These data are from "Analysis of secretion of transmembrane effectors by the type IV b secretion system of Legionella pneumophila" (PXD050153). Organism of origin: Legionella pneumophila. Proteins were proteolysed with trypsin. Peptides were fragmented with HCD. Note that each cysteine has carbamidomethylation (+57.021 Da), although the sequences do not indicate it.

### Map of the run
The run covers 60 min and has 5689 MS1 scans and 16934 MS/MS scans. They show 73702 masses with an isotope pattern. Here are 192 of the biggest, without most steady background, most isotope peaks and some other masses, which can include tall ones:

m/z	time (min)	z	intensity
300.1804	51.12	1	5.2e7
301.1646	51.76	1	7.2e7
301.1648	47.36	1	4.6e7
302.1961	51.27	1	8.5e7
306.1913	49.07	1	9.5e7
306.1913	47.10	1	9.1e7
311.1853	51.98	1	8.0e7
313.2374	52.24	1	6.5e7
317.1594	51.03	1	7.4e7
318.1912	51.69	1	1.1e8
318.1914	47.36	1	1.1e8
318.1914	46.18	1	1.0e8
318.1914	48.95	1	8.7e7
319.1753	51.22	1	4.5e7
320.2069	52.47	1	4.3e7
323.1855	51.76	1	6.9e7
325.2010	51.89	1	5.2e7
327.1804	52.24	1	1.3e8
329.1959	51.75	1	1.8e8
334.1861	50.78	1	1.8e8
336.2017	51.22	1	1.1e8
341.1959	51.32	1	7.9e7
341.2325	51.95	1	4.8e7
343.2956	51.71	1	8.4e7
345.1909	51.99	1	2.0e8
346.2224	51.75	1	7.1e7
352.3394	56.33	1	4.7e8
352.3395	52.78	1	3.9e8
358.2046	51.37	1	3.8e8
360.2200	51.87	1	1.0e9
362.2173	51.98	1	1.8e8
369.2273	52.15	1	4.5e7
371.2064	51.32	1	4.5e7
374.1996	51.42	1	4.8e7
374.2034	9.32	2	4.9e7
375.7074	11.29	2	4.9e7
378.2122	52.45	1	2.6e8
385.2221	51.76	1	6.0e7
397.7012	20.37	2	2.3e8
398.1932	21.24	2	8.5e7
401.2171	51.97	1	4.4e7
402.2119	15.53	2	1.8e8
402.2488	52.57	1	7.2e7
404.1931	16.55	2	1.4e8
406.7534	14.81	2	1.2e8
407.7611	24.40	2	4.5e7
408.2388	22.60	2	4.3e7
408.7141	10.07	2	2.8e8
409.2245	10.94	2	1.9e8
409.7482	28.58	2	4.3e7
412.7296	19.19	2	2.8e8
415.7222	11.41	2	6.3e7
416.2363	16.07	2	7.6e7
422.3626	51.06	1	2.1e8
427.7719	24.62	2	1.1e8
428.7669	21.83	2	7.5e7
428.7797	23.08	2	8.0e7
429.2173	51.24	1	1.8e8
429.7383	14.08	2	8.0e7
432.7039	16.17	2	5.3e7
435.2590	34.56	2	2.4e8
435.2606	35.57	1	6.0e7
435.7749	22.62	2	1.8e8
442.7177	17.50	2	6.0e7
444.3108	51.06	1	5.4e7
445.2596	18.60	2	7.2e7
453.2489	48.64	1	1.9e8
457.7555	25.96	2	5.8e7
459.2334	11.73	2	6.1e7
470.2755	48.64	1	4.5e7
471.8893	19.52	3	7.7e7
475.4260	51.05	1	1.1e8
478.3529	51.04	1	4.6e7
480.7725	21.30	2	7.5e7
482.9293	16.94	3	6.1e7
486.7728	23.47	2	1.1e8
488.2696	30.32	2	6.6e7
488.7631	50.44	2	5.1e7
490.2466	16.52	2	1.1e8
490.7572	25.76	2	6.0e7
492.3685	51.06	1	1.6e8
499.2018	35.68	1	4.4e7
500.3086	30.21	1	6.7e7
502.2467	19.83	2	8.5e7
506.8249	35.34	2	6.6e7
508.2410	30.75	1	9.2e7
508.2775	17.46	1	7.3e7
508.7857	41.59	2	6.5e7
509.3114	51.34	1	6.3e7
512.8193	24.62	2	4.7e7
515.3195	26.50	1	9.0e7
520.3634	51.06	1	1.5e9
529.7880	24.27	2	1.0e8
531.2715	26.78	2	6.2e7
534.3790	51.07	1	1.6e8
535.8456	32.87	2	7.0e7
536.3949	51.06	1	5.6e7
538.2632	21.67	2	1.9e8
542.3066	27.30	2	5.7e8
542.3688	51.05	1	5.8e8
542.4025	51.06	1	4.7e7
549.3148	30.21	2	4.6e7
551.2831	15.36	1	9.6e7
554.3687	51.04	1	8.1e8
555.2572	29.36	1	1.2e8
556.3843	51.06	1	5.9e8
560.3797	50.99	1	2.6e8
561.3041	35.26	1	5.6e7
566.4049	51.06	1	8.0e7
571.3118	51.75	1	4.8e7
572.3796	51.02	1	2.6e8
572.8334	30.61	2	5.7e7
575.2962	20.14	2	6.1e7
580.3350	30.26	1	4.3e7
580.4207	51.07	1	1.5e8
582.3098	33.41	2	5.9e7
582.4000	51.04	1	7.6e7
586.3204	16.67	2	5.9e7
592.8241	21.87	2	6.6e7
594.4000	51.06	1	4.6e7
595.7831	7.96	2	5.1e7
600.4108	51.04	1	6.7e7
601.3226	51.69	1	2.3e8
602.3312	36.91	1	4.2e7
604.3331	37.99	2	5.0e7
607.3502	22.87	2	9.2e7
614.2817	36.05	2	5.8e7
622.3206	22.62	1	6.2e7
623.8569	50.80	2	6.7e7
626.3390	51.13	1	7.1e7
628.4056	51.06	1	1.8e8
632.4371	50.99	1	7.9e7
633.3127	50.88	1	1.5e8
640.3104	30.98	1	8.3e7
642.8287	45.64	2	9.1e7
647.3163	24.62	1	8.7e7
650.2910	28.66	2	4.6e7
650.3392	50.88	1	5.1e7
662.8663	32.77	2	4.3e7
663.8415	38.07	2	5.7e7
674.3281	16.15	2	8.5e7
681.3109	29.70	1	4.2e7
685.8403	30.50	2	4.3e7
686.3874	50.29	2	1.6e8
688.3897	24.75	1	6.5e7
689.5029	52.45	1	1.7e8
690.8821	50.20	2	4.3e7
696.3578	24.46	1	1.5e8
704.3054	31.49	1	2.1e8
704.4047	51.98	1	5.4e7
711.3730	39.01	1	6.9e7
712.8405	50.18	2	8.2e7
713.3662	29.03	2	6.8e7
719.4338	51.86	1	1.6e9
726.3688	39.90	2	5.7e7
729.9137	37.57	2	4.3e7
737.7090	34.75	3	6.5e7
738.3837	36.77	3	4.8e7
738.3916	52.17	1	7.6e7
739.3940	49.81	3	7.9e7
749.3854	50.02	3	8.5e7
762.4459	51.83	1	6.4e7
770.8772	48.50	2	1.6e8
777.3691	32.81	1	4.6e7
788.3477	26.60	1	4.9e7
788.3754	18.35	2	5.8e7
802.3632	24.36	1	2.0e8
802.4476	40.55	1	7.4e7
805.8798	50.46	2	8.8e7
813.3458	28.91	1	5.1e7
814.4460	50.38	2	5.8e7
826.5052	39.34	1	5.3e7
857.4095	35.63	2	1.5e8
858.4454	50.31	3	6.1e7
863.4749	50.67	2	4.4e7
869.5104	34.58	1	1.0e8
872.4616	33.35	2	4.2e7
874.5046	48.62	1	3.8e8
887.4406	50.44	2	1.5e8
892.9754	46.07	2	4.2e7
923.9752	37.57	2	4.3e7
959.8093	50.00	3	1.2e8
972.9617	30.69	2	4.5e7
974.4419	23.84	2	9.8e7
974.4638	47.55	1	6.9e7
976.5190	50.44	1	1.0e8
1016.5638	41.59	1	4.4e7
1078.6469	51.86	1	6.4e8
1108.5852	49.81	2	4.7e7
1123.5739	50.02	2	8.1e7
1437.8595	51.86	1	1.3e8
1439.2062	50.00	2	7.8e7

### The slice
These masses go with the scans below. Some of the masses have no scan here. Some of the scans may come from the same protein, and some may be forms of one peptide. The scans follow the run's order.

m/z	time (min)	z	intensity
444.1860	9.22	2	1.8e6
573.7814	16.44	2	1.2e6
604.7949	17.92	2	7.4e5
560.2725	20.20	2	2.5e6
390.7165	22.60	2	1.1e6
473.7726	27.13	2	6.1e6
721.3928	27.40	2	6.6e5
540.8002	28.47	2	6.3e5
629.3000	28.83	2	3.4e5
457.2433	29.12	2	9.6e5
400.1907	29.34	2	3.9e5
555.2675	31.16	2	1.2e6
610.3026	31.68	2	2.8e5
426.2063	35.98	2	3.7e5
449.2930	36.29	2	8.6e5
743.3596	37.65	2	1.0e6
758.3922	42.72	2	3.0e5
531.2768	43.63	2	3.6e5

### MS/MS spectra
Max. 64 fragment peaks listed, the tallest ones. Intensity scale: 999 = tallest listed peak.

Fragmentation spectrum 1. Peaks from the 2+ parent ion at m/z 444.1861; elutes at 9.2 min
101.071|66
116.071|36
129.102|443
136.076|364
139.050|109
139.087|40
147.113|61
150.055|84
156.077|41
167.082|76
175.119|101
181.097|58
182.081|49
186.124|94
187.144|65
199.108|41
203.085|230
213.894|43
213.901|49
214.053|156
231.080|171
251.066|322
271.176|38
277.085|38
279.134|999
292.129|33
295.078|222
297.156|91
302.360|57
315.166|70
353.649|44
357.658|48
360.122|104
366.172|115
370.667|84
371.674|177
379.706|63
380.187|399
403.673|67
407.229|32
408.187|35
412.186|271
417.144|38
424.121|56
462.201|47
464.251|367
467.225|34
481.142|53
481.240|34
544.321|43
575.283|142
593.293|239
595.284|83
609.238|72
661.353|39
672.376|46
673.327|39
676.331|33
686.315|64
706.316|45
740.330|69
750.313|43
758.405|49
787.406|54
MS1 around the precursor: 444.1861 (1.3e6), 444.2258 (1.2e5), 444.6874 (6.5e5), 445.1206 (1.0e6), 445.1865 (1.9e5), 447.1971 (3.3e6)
Assignments: none
Best hit: not identified

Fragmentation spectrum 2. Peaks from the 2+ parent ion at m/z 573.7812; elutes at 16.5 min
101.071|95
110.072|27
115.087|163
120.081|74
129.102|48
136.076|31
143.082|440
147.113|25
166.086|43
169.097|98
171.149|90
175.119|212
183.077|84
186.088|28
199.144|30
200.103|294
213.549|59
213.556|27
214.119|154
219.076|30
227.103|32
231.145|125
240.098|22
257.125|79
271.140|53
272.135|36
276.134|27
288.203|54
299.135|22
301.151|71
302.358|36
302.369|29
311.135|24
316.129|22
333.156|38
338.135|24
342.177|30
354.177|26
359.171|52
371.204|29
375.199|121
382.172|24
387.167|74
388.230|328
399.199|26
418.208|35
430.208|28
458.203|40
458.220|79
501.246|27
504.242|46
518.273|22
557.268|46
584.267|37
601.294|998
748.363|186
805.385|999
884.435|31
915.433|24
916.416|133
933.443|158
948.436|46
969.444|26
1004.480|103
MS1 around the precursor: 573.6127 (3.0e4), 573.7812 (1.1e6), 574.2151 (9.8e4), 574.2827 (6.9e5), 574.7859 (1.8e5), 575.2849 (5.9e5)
Assignments:
m/z 101.071: imm. Q
m/z 115.087: a2
m/z 120.081: imm. F
m/z 143.082: b2
m/z 175.119: y1
m/z 186.088: int QG
m/z 200.103: int AQ
m/z 214.119: b3
m/z 227.103: int PE
m/z 257.125: int AQG
m/z 271.140: int AAQ
m/z 301.151: y5++
m/z 333.156: int QGF
m/z 342.177: b4
m/z 371.204: a5
m/z 375.199: y3
m/z 382.172: b5-NH3
m/z 399.199: b5
m/z 430.208: int QGFP
m/z 458.220: y8-H2O++
m/z 504.242: y4
m/z 584.267: y5-NH3
m/z 601.294: y5
m/z 748.363: y6
m/z 805.385: y7
m/z 915.433: y8-H2O
m/z 916.416: y8-NH3
m/z 933.443: y8
m/z 1004.480: y9
Best hit: AAAQGFPEAER, probability 99%

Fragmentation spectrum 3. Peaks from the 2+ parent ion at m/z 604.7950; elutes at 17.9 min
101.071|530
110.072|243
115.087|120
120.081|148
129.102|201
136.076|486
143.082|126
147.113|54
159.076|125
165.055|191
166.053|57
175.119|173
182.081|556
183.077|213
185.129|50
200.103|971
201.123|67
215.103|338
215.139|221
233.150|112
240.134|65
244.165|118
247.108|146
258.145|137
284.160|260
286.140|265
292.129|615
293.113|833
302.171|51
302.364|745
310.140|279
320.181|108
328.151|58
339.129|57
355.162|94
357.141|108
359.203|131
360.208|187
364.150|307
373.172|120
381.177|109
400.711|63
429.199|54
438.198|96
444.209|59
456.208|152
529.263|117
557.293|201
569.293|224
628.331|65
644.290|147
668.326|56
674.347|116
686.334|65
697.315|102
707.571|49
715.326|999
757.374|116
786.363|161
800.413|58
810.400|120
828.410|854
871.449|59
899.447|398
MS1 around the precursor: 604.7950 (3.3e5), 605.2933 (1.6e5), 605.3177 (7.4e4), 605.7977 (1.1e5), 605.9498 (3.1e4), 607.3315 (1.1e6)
Assignments:
m/z 101.071: imm. Q
m/z 115.087: a2
m/z 136.076: imm. Y
m/z 143.082: b2
m/z 182.081: y1
m/z 292.129: y2-H2O
m/z 293.113: y2-NH3
m/z 310.140: y2
m/z 355.162: int KED-H2O
m/z 364.150: y3-NH3
m/z 373.172: int KED
m/z 381.177: y3
m/z 429.199: int EDAI
m/z 444.209: int KEDA
m/z 529.263: b5
m/z 644.290: b6
m/z 697.315: b7-H2O
m/z 715.326: b7
m/z 800.413: a8
m/z 810.400: b8-H2O
m/z 828.410: b8
m/z 871.449: a9
m/z 899.447: b9
Best hit: AAEKEDAIAQY, probability 99%

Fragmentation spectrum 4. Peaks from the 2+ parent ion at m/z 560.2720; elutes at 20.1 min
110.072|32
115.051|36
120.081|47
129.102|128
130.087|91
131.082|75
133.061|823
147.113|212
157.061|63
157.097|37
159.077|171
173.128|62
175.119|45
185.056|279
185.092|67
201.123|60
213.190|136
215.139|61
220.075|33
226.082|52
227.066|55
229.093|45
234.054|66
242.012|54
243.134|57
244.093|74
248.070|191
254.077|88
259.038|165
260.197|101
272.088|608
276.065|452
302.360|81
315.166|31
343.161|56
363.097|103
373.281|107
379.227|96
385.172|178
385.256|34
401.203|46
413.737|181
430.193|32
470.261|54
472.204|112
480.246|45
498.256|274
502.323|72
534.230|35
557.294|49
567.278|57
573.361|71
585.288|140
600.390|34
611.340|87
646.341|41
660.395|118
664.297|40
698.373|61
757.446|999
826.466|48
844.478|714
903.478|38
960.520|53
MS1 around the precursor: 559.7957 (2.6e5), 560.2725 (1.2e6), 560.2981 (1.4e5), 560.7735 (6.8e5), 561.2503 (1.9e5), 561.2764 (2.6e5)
Assignments:
m/z 129.102: y1-H2O
m/z 130.087: y1-NH3
m/z 131.082: int SA-CO
m/z 147.113: y1
m/z 157.097: int SP-CO
m/z 159.077: int SA
m/z 185.092: int SP
m/z 215.139: int EI-CO
m/z 243.134: int EI
m/z 248.070: a2
m/z 260.197: y2
m/z 276.065: b2
m/z 343.161: int SPSA
m/z 363.097: b3
m/z 373.281: y3
m/z 379.227: y7++
m/z 385.172: int PSAE
m/z 401.203: int SAEI
m/z 413.737: y8-H2O++
m/z 498.256: int PSAEI
m/z 502.323: y4
m/z 573.361: y5
m/z 611.340: int PSAEII
m/z 660.395: y6
m/z 757.446: y7
m/z 826.466: y8-H2O
m/z 844.478: y8
Best hit: DCSPSAEIIK, probability 99%

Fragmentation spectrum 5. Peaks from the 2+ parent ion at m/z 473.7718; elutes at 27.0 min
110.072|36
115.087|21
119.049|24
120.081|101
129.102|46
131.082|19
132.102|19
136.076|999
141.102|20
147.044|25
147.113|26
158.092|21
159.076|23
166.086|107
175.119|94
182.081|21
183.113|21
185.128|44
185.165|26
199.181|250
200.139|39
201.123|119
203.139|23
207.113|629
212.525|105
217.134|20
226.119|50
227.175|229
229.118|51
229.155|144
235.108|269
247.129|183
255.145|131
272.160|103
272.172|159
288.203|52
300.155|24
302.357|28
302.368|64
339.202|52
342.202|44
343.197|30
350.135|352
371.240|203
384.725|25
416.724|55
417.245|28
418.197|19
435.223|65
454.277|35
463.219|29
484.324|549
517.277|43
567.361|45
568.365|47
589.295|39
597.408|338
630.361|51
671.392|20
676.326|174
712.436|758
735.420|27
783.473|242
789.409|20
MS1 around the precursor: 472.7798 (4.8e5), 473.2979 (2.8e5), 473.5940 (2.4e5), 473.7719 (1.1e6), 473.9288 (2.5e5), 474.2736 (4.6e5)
Assignments:
m/z 136.076: imm. Y
m/z 158.092: y1-NH3
m/z 175.119: y1
m/z 199.181: int II-CO
m/z 201.123: int DI-CO
m/z 207.113: a2
m/z 227.175: int II
m/z 229.118: int DI
m/z 235.108: b2
m/z 255.145: y2-NH3
m/z 272.172: y2
m/z 300.155: int ADI
m/z 342.202: int DII
m/z 350.135: b3
m/z 371.240: y3
m/z 435.223: a4
m/z 463.219: b4
m/z 484.324: y4
m/z 597.408: y5
m/z 712.436: y6
m/z 783.473: y7
Best hit: YADIIVPR, probability 99%

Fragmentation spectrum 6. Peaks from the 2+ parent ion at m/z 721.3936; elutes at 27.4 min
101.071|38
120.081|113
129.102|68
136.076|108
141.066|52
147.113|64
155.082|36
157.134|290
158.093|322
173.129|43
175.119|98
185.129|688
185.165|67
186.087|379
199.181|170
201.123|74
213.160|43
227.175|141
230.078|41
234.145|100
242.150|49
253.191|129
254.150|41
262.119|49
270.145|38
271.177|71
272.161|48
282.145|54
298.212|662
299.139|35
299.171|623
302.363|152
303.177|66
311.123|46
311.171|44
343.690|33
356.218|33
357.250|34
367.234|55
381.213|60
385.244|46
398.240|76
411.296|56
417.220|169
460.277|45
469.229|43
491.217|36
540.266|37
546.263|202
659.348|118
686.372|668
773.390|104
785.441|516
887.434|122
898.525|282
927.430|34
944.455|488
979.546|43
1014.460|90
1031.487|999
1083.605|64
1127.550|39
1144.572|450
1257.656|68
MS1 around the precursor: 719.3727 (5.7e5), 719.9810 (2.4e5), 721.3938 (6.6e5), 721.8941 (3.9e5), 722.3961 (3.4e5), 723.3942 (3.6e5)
Assignments:
m/z 101.071: imm. Q
m/z 157.134: a2
m/z 158.093: y1-NH3
m/z 173.129: int LS-CO
m/z 175.119: y1
m/z 185.129: b2
m/z 199.181: int LI-CO
m/z 201.123: int LS
m/z 227.175: int LI
m/z 298.212: b3
m/z 303.177: y2
m/z 411.296: b4
m/z 417.220: y3
m/z 546.263: y4
m/z 659.348: y5
m/z 773.390: y6
m/z 887.434: y7
m/z 927.430: y8-NH3
m/z 944.455: y8
m/z 1014.460: y9-NH3
m/z 1031.487: y9
m/z 1127.550: y10-NH3
m/z 1144.572: y10
m/z 1257.656: y11
Best hit: ALILSGNNLENQR, probability 99%

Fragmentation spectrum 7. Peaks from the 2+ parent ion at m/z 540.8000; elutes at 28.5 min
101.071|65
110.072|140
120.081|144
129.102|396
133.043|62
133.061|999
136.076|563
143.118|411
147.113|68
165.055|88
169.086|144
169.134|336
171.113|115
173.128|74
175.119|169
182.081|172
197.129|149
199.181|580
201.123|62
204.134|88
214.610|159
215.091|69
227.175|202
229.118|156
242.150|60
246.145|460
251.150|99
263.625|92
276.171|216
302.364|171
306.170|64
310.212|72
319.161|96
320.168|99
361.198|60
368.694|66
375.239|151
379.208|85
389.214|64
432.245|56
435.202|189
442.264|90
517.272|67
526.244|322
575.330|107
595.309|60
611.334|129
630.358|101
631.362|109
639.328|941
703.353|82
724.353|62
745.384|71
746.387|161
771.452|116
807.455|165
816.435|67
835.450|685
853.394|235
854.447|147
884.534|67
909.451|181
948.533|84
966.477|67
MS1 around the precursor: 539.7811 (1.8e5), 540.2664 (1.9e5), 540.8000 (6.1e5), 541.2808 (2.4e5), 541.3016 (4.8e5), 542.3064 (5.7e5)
Assignments:
m/z 101.071: imm. Q
m/z 110.072: imm. H
m/z 133.061: y1
m/z 229.118: y2-NH3
m/z 246.145: y2
m/z 251.150: b2
m/z 263.625: b4++
m/z 310.212: int LPV
m/z 320.168: b5++
m/z 361.198: b3-H2O
m/z 368.694: b6++
m/z 379.208: b3
m/z 442.264: y4
m/z 526.244: b4
m/z 575.330: b5-CH4SO
m/z 611.334: a5
m/z 639.328: b5
m/z 771.452: b7-CH4SO
m/z 807.455: a7
m/z 835.450: b7
m/z 884.534: b8-CH4SO
m/z 948.533: b8
Best hit: HLQM(+15.99)LPVIN, probability 99%

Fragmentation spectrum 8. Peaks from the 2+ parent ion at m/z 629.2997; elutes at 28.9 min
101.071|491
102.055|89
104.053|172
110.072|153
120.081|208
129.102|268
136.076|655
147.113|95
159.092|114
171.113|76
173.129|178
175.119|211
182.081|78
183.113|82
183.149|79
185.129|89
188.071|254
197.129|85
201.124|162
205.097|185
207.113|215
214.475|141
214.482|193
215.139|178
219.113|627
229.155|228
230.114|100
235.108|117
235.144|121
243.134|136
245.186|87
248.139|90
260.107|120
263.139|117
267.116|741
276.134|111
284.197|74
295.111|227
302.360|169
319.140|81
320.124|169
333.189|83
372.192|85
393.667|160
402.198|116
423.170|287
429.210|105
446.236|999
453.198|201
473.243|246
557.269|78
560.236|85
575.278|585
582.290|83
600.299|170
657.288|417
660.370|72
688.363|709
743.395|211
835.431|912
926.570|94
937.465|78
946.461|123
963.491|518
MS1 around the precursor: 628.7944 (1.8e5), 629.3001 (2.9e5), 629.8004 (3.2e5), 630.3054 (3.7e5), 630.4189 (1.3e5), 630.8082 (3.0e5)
Assignments:
m/z 101.071: imm. Q
m/z 102.055: imm. E
m/z 104.053: imm. M
m/z 120.081: imm. F
m/z 136.076: imm. Y
m/z 175.119: y1
m/z 215.139: int IE-CO
m/z 243.134: int IE
m/z 248.139: int QF-CO
m/z 260.107: int MQ
m/z 267.116: a2
m/z 276.134: int QF
m/z 295.111: b2
m/z 423.170: b3
m/z 429.210: y4-NH3
m/z 446.236: y4
m/z 473.243: y8-H2O++
m/z 557.269: y5-H2O
m/z 575.278: y5
m/z 688.363: y6
m/z 835.431: y7
m/z 946.461: y8-NH3
m/z 963.491: y8
Best hit: YMQFIEPSSR, probability 99%

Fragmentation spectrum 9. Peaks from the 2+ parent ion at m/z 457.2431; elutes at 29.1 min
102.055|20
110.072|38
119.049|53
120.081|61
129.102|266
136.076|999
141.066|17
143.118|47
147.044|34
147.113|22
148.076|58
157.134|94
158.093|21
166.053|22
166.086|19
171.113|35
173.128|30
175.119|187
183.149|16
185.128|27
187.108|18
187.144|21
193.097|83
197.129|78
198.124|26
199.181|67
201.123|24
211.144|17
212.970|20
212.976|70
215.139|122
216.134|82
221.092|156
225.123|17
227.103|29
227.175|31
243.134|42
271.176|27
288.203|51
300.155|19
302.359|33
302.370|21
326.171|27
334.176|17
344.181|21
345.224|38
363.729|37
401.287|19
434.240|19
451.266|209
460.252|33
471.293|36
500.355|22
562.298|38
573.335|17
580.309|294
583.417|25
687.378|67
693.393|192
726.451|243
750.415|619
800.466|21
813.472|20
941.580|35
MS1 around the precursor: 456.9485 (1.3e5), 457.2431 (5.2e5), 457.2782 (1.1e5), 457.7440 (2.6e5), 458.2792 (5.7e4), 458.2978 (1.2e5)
Assignments:
m/z 102.055: imm. E
m/z 136.076: imm. Y
m/z 143.118: int GL-CO
m/z 158.093: y1-NH3
m/z 171.113: int GL
m/z 175.119: y1
m/z 193.097: a2
m/z 215.139: int LE-CO
m/z 221.092: b2
m/z 225.123: int LE-H2O
m/z 243.134: int LE
m/z 271.176: y2-NH3
m/z 288.203: y2
m/z 300.155: int GLE
m/z 334.176: b3
m/z 434.240: y3-NH3
m/z 451.266: y3
m/z 562.298: y4-H2O
m/z 580.309: y4
m/z 693.393: y5
m/z 750.415: y6
Best hit: YGLEYLR, probability 99%

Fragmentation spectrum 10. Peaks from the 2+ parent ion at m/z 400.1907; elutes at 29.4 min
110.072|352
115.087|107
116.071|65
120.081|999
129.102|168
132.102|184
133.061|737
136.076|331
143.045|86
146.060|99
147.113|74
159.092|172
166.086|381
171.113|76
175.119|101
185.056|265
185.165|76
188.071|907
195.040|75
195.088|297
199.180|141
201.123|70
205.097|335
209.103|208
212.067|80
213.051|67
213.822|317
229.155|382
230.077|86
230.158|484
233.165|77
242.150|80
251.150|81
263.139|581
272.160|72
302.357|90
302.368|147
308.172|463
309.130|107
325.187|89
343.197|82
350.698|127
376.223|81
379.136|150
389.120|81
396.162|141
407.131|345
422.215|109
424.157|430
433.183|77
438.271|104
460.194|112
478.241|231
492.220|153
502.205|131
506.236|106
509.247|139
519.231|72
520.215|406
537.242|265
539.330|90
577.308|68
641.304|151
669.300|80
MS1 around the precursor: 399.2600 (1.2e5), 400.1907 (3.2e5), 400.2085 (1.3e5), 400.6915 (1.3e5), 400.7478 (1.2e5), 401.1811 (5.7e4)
Assignments:
m/z 110.072: imm. H
m/z 120.081: imm. F
m/z 166.086: y1
m/z 212.067: b2-H2O
m/z 213.051: b2-NH3
m/z 230.077: b2
m/z 263.139: y2
m/z 308.172: int GHL
m/z 309.130: int NGH
m/z 376.223: y3
m/z 396.162: a4
m/z 407.131: b4-NH3
m/z 422.215: int NGHL
m/z 424.157: b4
m/z 509.247: a5
m/z 519.231: b5-H2O
m/z 520.215: b5-NH3
m/z 537.242: b5
Best hit: DNGHLPF, probability 90%

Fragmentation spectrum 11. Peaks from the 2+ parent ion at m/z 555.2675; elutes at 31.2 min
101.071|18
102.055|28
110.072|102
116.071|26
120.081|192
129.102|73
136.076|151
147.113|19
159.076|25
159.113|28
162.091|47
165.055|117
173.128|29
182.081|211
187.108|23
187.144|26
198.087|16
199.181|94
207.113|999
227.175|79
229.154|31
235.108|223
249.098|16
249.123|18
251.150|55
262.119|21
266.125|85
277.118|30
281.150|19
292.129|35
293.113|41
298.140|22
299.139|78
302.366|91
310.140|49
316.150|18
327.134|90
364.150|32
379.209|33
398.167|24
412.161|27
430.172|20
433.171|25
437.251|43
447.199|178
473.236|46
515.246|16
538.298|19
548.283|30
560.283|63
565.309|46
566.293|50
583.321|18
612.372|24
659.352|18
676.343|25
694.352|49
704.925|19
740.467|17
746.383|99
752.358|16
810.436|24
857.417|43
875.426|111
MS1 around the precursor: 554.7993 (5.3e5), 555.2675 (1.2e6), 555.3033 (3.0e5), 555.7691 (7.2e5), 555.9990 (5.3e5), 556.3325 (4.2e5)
Assignments:
m/z 101.071: imm. Q
m/z 102.055: imm. E
m/z 110.072: imm. H
m/z 120.081: imm. F
m/z 136.076: imm. Y
m/z 159.113: int SV-CO
m/z 182.081: y1
m/z 187.108: int SV
m/z 207.113: a2
m/z 235.108: b2
m/z 249.123: int FE-CO
m/z 251.150: int IH
m/z 266.125: int HQ
m/z 277.118: int FE
m/z 292.129: y2-H2O
m/z 293.113: y2-NH3
m/z 298.140: int ESV-H2O
m/z 310.140: y2
m/z 316.150: int ESV
m/z 364.150: b3
m/z 379.209: int IHQ
m/z 430.172: y3-NH3
m/z 433.171: b4-H2O
m/z 437.251: int SVIH
m/z 447.199: y3
m/z 560.283: y4
m/z 659.352: y5
m/z 746.383: y6
m/z 857.417: y7-H2O
m/z 875.426: y7
Best hit: SFESVIHQY, probability 99%

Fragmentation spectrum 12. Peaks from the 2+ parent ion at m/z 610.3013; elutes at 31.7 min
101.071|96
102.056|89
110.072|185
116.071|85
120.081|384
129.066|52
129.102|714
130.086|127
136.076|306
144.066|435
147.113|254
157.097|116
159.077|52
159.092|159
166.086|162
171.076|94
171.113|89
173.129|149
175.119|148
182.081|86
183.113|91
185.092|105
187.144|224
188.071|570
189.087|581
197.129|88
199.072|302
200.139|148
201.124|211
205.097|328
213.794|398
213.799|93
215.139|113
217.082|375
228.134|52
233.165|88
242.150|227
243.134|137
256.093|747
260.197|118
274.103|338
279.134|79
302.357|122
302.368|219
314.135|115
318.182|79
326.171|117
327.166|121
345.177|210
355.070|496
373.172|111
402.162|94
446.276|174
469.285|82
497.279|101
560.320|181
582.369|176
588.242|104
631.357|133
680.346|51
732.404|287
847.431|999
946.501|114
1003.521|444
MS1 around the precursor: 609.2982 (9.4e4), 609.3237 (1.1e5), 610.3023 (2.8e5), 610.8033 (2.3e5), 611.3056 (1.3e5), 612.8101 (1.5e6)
Assignments:
m/z 129.102: y1-H2O
m/z 130.086: y1-NH3
m/z 147.113: y1
m/z 159.092: imm. W
m/z 189.087: a2
m/z 199.072: b2-H2O
m/z 217.082: b2
m/z 256.093: b3-H2O
m/z 260.197: y2
m/z 274.103: b3
m/z 345.177: a4
m/z 373.172: b4
m/z 402.162: int DTAN
m/z 446.276: y3
m/z 560.320: y4
m/z 631.357: y5
m/z 732.404: y6
m/z 847.431: y7
m/z 946.501: y8
m/z 1003.521: y9
Best hit: DTGVDTANWLK, probability 99%

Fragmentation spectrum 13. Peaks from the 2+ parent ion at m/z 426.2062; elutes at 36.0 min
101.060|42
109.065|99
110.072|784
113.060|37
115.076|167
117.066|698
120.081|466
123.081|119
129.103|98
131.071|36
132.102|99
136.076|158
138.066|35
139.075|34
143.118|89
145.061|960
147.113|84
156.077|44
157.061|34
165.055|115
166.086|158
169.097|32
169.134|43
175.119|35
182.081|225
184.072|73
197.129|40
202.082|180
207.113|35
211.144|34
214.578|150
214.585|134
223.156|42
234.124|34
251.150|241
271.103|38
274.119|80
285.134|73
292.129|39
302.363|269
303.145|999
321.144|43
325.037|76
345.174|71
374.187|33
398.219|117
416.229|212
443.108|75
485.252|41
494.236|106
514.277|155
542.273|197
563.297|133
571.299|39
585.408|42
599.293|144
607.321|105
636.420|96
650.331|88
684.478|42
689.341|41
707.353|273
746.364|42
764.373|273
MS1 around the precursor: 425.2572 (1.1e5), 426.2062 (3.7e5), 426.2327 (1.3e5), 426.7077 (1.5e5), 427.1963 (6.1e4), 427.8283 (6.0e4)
Assignments:
m/z 110.072: imm. H
m/z 117.066: a2
m/z 120.081: imm. F
m/z 145.061: b2
m/z 166.086: y1
m/z 184.072: b3-H2O
m/z 202.082: b3
m/z 223.156: int LH-CO
m/z 251.150: int LH
m/z 271.103: b4-H2O
m/z 274.119: int GSF-H2O
m/z 285.134: y2-H2O
m/z 292.129: int GSF
m/z 303.145: y2
m/z 345.174: y6-H2O++
m/z 398.219: y3-H2O
m/z 416.229: y3
m/z 485.252: int SFLH
m/z 563.297: y4
m/z 650.331: y5
m/z 689.341: y6-H2O
m/z 707.353: y6
m/z 746.364: y7-H2O
m/z 764.373: y7
Best hit: SGGSFLHF, probability 99%

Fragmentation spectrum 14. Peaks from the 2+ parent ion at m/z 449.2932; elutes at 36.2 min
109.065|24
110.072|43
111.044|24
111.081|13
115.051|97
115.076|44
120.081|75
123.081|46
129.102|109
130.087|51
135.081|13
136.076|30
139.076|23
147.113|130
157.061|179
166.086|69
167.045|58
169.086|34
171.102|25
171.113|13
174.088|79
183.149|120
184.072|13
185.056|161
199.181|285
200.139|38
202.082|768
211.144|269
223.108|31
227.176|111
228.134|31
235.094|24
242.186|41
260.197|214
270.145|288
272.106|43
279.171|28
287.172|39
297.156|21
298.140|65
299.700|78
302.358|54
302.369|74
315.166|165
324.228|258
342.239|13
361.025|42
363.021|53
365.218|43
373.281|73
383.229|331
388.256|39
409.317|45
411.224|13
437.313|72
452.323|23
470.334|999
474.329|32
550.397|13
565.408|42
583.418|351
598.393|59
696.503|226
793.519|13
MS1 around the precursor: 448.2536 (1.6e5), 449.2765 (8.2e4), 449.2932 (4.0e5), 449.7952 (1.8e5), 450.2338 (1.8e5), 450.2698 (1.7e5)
Assignments:
m/z 129.102: y1-H2O
m/z 130.087: y1-NH3
m/z 147.113: y1
m/z 174.088: a2
m/z 183.149: int IP-CO
m/z 184.072: b2-H2O
m/z 185.056: b2-NH3
m/z 199.181: int II-CO
m/z 200.139: int NI-CO
m/z 202.082: b2
m/z 211.144: int IP
m/z 227.176: int II
m/z 228.134: int NI
m/z 242.186: y2-H2O
m/z 260.197: y2
m/z 287.172: a3
m/z 297.156: b3-H2O
m/z 298.140: b3-NH3
m/z 315.166: b3
m/z 324.228: int IIP
m/z 373.281: y3
m/z 411.224: b4-NH3
m/z 437.313: int IIPL
m/z 452.323: y4-H2O
m/z 470.334: y4
m/z 583.418: y5
m/z 696.503: y6
m/z 793.519: y7-NH3
Best hit: SNIIPLLK, probability 99%

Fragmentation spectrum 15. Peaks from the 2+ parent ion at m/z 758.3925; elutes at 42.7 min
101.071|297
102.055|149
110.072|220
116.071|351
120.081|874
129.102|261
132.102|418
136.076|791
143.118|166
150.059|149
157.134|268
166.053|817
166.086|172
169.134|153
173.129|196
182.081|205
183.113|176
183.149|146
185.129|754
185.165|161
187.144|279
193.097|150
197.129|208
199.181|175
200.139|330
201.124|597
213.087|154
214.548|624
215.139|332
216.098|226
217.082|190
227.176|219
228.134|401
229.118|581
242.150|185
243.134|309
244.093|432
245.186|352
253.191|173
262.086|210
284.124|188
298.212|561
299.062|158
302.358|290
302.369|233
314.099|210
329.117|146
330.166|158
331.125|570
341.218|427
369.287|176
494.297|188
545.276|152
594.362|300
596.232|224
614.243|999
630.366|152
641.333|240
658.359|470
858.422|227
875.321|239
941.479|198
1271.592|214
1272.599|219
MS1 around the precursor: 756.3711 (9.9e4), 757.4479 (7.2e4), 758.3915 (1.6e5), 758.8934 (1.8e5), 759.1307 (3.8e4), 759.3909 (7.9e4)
Assignments:
m/z 101.071: imm. Q
m/z 132.102: y1
m/z 157.134: a2
m/z 185.129: b2
m/z 227.176: y2-H2O
m/z 245.186: y2
m/z 298.212: b3
m/z 494.297: b5-NH3
m/z 594.362: b6-CH4SO
m/z 630.366: a6
m/z 641.333: b6-NH3
m/z 658.359: b6
m/z 858.422: y8
m/z 941.479: b9
m/z 1271.592: b12
m/z 1272.599: b12 iso1
Best hit: LALVNM(+15.99)PDASQDLL, probability 90%

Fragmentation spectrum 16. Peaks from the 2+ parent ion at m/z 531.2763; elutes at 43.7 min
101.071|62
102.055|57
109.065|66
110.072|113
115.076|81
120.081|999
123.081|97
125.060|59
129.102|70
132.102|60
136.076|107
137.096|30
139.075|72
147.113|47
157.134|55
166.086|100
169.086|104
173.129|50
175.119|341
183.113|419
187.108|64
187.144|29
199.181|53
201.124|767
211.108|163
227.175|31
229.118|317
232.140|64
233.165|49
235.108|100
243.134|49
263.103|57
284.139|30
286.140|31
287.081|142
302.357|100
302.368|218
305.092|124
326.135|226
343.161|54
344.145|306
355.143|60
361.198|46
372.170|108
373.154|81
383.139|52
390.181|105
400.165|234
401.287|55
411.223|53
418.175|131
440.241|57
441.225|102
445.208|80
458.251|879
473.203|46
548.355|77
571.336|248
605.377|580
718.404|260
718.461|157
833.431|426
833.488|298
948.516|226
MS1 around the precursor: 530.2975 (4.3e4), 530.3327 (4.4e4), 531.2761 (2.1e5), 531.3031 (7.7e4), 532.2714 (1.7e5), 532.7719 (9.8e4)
Assignments:
m/z 102.055: a1
m/z 120.081: imm. F
m/z 175.119: y1
m/z 201.124: a2
m/z 211.108: b2-H2O
m/z 229.118: b2
m/z 235.108: int DF-CO
m/z 263.103: int DF
m/z 284.139: int PW
m/z 326.135: b3-H2O
m/z 344.145: b3
m/z 361.198: y2
m/z 440.241: y3-H2O
m/z 441.225: y3-NH3
m/z 458.251: y3
m/z 473.203: b4-H2O
m/z 571.336: y4
m/z 718.404: y5
m/z 833.431: y6
Best hit: EVDFLPWR, probability 99%

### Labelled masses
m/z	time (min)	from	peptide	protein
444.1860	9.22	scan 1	not assigned	-
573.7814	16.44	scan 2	AAAQGFPEAER	TPR repeat protein (Q5ZWM3)
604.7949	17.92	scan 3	AAEKEDAIAQY	TPR repeat protein (Q5ZWM3)
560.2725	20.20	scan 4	DCSPSAEIIK	Spermidine synthase (A0AAN5PH18)
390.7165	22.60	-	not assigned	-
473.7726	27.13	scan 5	YADIIVPR	udk
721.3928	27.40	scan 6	ALILSGNNLENQR	TolC family protein (A0AAN5KRS7)
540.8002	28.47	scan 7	HLQM(+15.99)LPVIN	Spermidine synthase (A0AAN5PH18)
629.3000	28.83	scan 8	YMQFIEPSSR	udk
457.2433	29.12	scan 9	YGLEYLR	kup1
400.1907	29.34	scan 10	DNGHLPF	udk
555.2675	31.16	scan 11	SFESVIHQY	udk
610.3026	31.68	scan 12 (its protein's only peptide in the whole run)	DTGVDTANWLK	M20/M25/M40 family metallo-hydrolase (A0AAN5PGI4) (rests on one peptide)
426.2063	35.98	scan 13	SGGSFLHF	kup1
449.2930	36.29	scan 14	SNIIPLLK	Spermidine synthase (A0AAN5PH18)
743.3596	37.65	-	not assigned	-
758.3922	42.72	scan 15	LALVNM(+15.99)PDASQDLL	Spermidine synthase (A0AAN5PH18)
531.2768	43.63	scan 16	EVDFLPWR	Spermidine synthase (A0AAN5PH18)

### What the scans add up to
- Scans 2 and 3: 2 peptides of TPR repeat protein (lpg1062, Q5ZWM3). These scans cover residues 143-153 and 179-189 of its 342 residues.
- Scans 4, 7, 14, 15 and 16: 5 peptides of Spermidine synthase (JBJ86_09185, A0AAN5PH18). These scans cover residues 213-220, 568-577, 582-595, 636-644 and 707-714 of its 715 residues.
- Scans 5, 8, 10 and 11: 4 peptides of Uridine kinase (udk, A0AAN5T0L4). These scans cover residues 73-79, 181-189 and 197-214 of its 240 residues.
- Scans 9 and 13: 2 peptides of Probable potassium transport system protein Kup 1 (kup1, Q5ZW98). These scans cover residues 436-442 and 482-489 of its 624 residues.